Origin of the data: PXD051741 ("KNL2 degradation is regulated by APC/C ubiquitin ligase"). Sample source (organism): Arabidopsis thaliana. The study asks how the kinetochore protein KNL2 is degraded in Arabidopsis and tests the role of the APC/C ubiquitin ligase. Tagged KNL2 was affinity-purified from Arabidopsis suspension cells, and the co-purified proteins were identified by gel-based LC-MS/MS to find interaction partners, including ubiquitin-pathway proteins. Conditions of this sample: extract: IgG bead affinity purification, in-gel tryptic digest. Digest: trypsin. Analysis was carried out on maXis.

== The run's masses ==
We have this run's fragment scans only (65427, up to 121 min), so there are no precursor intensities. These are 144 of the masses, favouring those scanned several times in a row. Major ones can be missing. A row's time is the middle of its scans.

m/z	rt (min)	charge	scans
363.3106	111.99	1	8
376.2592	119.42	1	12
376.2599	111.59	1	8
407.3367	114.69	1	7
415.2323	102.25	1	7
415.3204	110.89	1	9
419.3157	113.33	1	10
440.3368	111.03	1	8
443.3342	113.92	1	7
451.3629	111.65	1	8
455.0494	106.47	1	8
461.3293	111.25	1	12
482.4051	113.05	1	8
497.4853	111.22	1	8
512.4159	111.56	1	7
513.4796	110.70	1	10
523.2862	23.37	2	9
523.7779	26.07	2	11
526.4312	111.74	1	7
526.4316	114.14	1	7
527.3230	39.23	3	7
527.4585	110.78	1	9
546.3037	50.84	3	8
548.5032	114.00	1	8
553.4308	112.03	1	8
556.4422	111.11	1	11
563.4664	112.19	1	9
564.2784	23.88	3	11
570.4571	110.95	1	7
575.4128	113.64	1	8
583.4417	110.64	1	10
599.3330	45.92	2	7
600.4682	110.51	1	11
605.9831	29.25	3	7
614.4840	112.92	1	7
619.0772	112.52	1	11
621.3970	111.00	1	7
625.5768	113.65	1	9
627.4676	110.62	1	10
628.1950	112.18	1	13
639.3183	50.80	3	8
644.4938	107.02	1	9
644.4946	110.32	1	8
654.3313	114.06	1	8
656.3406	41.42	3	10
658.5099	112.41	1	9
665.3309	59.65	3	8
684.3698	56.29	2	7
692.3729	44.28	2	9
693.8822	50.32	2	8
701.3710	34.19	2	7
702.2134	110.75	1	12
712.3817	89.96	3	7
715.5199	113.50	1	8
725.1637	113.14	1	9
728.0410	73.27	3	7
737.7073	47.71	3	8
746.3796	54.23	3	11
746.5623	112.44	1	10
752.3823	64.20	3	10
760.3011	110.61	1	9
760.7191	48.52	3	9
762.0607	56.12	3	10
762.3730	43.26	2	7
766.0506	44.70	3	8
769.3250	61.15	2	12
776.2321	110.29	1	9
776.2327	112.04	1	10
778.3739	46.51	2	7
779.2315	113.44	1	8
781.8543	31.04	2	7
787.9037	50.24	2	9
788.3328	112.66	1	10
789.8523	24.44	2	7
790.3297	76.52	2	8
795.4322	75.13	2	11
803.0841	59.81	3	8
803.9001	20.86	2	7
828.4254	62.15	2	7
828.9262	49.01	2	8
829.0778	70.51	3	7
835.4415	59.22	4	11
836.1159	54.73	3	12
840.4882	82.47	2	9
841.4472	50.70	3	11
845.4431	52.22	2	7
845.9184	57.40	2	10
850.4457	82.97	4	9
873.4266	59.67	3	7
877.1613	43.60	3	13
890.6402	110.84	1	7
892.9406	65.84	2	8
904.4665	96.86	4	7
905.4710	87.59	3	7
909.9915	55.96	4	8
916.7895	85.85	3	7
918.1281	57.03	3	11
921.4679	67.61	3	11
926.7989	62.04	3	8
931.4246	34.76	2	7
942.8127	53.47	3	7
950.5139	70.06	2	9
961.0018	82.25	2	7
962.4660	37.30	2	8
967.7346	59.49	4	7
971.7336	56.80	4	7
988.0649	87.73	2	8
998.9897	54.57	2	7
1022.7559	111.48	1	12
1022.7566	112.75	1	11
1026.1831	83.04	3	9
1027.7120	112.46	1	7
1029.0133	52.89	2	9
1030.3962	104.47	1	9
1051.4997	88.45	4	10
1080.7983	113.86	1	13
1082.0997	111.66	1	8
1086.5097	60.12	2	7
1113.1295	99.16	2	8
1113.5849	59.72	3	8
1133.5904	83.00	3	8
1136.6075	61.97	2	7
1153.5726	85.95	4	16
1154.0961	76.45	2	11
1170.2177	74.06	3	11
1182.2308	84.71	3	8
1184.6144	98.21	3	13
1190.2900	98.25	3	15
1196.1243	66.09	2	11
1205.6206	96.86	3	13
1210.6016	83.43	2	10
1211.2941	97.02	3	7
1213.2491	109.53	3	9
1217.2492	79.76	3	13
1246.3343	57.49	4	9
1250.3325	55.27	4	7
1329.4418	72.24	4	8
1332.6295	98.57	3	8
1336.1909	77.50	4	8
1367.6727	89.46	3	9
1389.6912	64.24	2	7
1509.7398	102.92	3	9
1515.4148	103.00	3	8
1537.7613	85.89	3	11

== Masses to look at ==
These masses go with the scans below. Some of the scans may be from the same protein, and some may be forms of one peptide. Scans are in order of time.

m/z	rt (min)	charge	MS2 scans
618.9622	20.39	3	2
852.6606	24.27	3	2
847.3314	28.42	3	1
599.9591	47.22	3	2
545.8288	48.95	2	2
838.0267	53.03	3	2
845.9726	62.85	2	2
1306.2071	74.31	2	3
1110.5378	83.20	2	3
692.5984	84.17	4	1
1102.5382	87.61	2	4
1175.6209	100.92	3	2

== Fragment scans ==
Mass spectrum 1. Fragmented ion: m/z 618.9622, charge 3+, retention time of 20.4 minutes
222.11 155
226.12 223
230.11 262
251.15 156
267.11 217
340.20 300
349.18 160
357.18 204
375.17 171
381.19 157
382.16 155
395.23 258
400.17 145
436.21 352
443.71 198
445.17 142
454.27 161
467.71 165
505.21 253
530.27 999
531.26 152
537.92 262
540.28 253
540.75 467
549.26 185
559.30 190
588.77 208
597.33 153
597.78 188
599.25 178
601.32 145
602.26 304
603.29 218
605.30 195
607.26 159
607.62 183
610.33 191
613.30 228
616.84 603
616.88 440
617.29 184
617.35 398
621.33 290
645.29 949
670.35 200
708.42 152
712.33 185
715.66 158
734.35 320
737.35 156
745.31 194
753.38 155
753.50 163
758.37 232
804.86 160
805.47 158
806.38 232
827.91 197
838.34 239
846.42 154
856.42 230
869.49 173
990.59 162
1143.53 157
Peak assignments: y5 at 530.27 | b10-NH3^2 at 540.75 | b10^2 at 549.26 | y6 at 645.29 | b6 at 712.33 | y14^2 at 737.35 | y7 at 758.37 | y11 at 1143.53
Proposed peptide: FPHSDKPSNSIDPSGNR, 90%
Protein: Syndetin (At2g27900, A0A178VVF6)

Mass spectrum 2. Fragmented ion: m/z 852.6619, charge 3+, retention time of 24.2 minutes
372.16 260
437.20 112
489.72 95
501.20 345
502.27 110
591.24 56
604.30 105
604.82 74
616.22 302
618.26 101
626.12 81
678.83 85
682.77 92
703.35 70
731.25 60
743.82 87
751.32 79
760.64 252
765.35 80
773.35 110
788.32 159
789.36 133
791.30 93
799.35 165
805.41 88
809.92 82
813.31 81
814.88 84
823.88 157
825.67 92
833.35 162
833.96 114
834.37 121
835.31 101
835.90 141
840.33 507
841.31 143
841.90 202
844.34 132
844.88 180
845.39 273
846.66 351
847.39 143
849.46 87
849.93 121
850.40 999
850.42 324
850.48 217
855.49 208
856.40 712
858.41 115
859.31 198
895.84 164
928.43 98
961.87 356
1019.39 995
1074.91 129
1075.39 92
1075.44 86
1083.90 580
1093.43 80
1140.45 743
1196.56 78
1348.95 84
Peak assignments: b3-H2O at 372.16 | b4-H2O at 501.20 | y5 at 604.30 | b5-H2O at 616.22 | y10^2 at 618.26 | y11^2 at 682.77 | b6-NH3 at 731.25 | y19^3 at 760.64 | y14^2 at 840.33 | p-H2O^3 at 846.66 | b7-H2O at 859.31 | y15-H2O^2 at 895.84 | y16^2 at 961.87 | y17^2 at 1019.39 | y18-H2O^2 at 1074.91 | y18-NH3^2 at 1075.39 | y18^2 at 1083.90 | y19^2 at 1140.45
Proposed peptide: EM(+15.99)LEDNEGEEEEEDEEGDEKR, 90%
Protein: DEAD-box ATP-dependent RNA helicase 28 (RH28, Q9ZRZ8)

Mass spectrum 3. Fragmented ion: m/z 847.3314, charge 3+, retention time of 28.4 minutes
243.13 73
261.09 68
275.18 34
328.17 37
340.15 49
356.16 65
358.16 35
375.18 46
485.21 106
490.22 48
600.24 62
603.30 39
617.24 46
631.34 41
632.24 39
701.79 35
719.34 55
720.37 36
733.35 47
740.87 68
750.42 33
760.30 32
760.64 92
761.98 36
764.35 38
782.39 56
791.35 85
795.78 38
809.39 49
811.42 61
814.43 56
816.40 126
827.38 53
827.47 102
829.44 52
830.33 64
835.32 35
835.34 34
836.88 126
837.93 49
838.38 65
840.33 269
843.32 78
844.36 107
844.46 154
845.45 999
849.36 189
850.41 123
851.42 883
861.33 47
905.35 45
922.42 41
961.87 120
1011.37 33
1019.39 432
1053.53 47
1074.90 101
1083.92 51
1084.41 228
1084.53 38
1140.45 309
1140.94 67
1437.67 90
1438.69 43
Relative to scan 2, the neutral mass is about 15.99 Da lighter. Recurring here: that scan's y14^2, y16^2, y17^2, y19^2 and y19^3.
Peak assignments: b2 at 261.09 | b3-H2O at 356.16 | b4-H2O at 485.21 | b5-H2O at 600.24 | y6 at 733.35 | y19^3 at 760.64 | y14^2 at 840.33 | b7-H2O at 843.32 | b7 at 861.33 | y16^2 at 961.87 | y17^2 at 1019.39 | y18-H2O^2 at 1074.90 | y19^2 at 1140.45
Proposed peptide: EMLEDNEGEEEEEDEEGDEKR, 90%
Protein: DEAD-box ATP-dependent RNA helicase 28 (RH28, Q9ZRZ8)

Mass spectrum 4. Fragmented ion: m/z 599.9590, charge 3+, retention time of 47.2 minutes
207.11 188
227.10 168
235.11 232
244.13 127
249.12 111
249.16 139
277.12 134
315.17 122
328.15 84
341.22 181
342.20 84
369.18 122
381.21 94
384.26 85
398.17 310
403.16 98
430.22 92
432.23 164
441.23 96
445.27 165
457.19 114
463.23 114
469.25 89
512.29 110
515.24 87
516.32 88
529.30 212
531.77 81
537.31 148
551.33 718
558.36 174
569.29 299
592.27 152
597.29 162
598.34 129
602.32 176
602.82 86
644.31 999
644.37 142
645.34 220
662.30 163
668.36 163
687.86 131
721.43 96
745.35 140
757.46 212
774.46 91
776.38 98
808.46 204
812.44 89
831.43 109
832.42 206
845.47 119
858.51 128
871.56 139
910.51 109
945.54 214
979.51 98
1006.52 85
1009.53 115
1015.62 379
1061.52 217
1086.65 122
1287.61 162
Peak assignments: a2 at 207.11 | b2 at 235.11 | b3 at 398.17 | y3 at 432.23 | PETE internal at 457.19 | y4 at 569.29 | y10^2 at 644.31 | y5 at 668.36 | y6 at 831.43 | y8 at 1061.52 | y10 at 1287.61
Proposed peptide: AYYLPETEYVHWAR, 99%
Protein: Syndetin (At2g27900, A0A178VVF6)

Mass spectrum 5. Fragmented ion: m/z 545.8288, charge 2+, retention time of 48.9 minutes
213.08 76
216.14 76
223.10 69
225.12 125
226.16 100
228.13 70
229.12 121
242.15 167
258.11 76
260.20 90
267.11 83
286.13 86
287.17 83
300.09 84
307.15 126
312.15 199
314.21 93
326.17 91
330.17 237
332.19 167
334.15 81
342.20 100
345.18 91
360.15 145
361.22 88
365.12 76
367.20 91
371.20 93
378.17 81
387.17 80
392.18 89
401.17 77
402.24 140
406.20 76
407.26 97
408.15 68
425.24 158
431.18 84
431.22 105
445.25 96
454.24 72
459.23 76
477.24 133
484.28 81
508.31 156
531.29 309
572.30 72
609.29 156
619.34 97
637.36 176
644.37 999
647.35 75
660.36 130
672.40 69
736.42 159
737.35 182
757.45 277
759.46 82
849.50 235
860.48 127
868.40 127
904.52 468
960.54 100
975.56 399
Peak assignments: b2-NH3 at 225.12 | b2 at 242.15 | y2 at 260.20 | y3 at 407.26 | y4 at 508.31 | y5-H2O at 619.34 | y5 at 637.36 | y6 at 736.42 | y7 at 849.50 | y8-NH3 at 960.54
Proposed peptide: LQIVETFIK, 99%
Protein: Syndetin (At2g27900, A0A178VVF6)

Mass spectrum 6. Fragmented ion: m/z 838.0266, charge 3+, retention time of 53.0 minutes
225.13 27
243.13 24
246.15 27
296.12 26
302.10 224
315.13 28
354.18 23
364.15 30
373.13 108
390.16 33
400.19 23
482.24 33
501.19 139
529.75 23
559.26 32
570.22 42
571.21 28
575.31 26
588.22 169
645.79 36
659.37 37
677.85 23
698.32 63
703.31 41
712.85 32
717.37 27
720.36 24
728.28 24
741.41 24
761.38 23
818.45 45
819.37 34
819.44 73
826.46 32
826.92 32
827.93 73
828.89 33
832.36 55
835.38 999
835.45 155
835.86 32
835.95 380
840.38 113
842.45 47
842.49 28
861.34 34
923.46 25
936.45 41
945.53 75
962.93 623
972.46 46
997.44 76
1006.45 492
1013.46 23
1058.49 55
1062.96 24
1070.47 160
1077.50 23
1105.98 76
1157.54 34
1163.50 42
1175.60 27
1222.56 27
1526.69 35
Peak assignments: y2 at 246.15 | b3 at 302.10 | DAQ internal at 315.13 | b4 at 373.13 | b5 at 501.19 | y10^2 at 529.75 | b6-H2O at 570.22 | b6 at 588.22 | y12-H2O^2 at 645.79 | y6 at 698.32 | p-NH3^3 at 832.36 | y17^2 at 962.93 | y18-H2O^2 at 997.44 | y18^2 at 1006.45 | y10 at 1058.49 | y19^2 at 1070.47 | y20^2 at 1105.98 | y21^2 at 1163.50 | y14 at 1526.69
Proposed peptide: DADAQSPWDFASYSSSVGEEHAR, 90%
Protein: DEAD-box ATP-dependent RNA helicase 28 (RH28, Q9ZRZ8)

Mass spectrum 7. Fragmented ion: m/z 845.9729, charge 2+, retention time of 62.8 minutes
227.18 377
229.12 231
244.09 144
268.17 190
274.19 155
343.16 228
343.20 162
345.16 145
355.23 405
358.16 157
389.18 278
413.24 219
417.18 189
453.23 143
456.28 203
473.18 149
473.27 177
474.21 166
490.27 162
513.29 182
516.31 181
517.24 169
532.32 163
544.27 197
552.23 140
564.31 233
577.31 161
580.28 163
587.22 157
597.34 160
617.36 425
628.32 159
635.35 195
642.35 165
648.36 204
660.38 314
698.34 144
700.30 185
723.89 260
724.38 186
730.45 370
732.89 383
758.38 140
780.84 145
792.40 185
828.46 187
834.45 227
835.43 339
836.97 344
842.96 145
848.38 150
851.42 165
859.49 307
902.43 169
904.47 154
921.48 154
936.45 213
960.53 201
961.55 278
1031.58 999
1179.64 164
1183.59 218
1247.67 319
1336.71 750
Peak assignments: b2 at 227.18 | b3 at 355.23 | b4 at 456.28 | b5 at 513.29 | y4 at 516.31 | y5 at 617.36 | b6-H2O at 642.35 | b6 at 660.38 | y13-H2O^2 at 723.89 | y13-NH3^2 at 724.38 | y6 at 730.45 | y13^2 at 732.89 | p-H2O^2 at 836.97 | y7 at 859.49 | y8 at 960.53 | y9 at 1031.58 | y12 at 1336.71
Proposed peptide: LLQTGFATEITELVR, 99%
Protein: DEAD-box ATP-dependent RNA helicase 28 (RH28, Q9ZRZ8)

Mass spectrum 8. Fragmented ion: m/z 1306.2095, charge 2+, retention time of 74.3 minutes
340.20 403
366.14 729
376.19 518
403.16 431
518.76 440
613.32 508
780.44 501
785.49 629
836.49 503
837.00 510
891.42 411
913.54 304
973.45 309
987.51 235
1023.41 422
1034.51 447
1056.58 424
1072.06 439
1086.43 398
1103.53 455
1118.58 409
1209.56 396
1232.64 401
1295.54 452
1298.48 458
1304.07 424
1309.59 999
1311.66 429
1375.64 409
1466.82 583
Peak assignments: b6 at 613.32 | y7 at 785.49 | y9 at 913.54
Proposed peptide: LSPDTVQAINFAGLVGDGAPLIISSR, 60%
Protein: Syndetin (At2g27900, A0A178VVF6), if the peptide is right

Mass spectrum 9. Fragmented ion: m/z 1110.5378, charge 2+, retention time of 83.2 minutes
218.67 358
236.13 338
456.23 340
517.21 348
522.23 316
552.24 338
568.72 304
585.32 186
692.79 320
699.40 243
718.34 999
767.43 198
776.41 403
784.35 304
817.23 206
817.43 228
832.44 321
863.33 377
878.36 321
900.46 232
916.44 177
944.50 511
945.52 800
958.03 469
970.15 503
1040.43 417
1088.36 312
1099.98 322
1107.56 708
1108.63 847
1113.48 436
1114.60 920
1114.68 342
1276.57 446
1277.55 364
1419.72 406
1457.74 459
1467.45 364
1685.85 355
Peak assignments: b5-H2O at 517.21 | y6 at 718.34 | b8 at 878.36 | y8 at 944.50 | y10 at 1114.60 | b12 at 1276.57 | y13 at 1457.74 | y15 at 1685.85
Proposed peptide: NSM(+15.99)SVDLDDLAVLILDEADR, 90%
Protein: DEAD-box ATP-dependent RNA helicase 28 (RH28, Q9ZRZ8)

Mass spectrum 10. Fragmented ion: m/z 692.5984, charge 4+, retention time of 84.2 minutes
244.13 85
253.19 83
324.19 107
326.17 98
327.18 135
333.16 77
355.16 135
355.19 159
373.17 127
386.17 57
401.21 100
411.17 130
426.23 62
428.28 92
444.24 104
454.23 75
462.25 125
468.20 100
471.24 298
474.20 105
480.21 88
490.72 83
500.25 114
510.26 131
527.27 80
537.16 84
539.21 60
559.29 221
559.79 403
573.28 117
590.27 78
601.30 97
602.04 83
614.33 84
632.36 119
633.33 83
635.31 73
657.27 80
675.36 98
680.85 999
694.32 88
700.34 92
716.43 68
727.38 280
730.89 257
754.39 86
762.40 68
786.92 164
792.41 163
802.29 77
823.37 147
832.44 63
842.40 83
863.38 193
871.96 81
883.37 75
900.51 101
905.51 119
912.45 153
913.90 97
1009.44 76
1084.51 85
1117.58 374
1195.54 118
Peak assignments: VGS internal at 244.13 | PDL internal at 326.17 | FGQ internal at 333.16 | b4-H2O at 355.16 | b4 at 373.17 | y7-H2O^2 at 444.24 | y12^3 at 454.23 | y9^2 at 559.29 | y12^2 at 680.85 | y14^2 at 786.92 | y6 at 792.41 | b8 at 863.38 | y7 at 905.51 | y9 at 1117.58 | b11 at 1195.54
Proposed peptide: N(+0.98)GSLVEDFFGQLVGSVPDLTEHLHR, 90%
Protein: Syndetin (At2g27900, A0A178VVF6)

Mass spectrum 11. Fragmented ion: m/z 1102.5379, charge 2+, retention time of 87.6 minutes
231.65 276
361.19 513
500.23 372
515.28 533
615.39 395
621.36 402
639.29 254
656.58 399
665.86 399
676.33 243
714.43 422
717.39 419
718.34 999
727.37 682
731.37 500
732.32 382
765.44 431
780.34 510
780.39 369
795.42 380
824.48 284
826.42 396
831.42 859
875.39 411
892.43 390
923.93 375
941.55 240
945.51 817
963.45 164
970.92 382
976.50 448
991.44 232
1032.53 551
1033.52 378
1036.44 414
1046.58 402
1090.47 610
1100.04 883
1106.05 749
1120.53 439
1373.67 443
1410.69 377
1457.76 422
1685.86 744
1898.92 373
Against scan 9, this peptide measures about 16.00 Da lighter. The peaks in common include scan 9's y6, y13 and y15.
Peak assignments: y3 at 361.19 | y6 at 718.34 | y7 at 831.42 | b10 at 1090.47 | b13 at 1373.67 | y13 at 1457.76 | y15 at 1685.86
Proposed peptide: NSMSVDLDDLAVLILDEADR, 90%
Protein: DEAD-box ATP-dependent RNA helicase 28 (RH28, Q9ZRZ8)

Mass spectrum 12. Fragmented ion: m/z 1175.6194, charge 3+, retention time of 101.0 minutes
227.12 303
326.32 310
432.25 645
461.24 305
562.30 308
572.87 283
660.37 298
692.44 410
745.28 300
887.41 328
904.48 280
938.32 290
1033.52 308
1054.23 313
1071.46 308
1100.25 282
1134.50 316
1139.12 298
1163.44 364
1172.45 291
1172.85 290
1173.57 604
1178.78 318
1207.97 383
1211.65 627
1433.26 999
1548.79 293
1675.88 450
Peak assignments: y4 at 432.25 | EIFA internal at 461.24 | y6 at 660.37 | y8 at 904.48 | y9 at 1033.52 | b26^2 at 1433.26 | b31^2 at 1675.88
Proposed peptide: LAHGGIPQEVQNLLLEYGVEIFAEMLVEGLSR, 40%
Protein: Syndetin (At2g27900, A0A178VVF6), if the peptide is right

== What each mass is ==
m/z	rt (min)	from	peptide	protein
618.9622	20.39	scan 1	FPHSDKPSNSIDPSGNR	Syndetin (A0A178VVF6)
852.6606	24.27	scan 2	EM(+15.99)LEDNEGEEEEEDEEGDEKR	RH28
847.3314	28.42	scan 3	EMLEDNEGEEEEEDEEGDEKR	RH28
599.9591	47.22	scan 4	AYYLPETEYVHWAR	Syndetin (A0A178VVF6)
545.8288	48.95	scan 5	LQIVETFIK	Syndetin (A0A178VVF6)
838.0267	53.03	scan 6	DADAQSPWDFASYSSSVGEEHAR	RH28
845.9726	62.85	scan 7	LLQTGFATEITELVR	RH28
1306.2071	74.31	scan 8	LSPDTVQAINFAGLVGDGAPLIISSR (uncertain)	Syndetin (A0A178VVF6), if the peptide is right
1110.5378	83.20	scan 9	NSM(+15.99)SVDLDDLAVLILDEADR	RH28
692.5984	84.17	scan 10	N(+0.98)GSLVEDFFGQLVGSVPDLTEHLHR	Syndetin (A0A178VVF6)
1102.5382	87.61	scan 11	NSMSVDLDDLAVLILDEADR	RH28
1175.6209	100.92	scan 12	LAHGGIPQEVQNLLLEYGVEIFAEMLVEGLSR (only a guess)	Syndetin (A0A178VVF6), if the peptide is right

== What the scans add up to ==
- Scans 1, 4, 5 and 10: 4 peptides of Syndetin (At2g27900, A0A178VVF6). These scans cover residues 645-661, 924-948 and 1062-1084 of its 1124 residues. Scans 8 and 12 may belong here too.
- Scans 2, 3, 6, 7, 9 and 11: 4 peptides of DEAD-box ATP-dependent RNA helicase 28 (RH28, Q9ZRZ8). These scans cover residues 66-88, 305-339 and 662-682 of its 789 residues.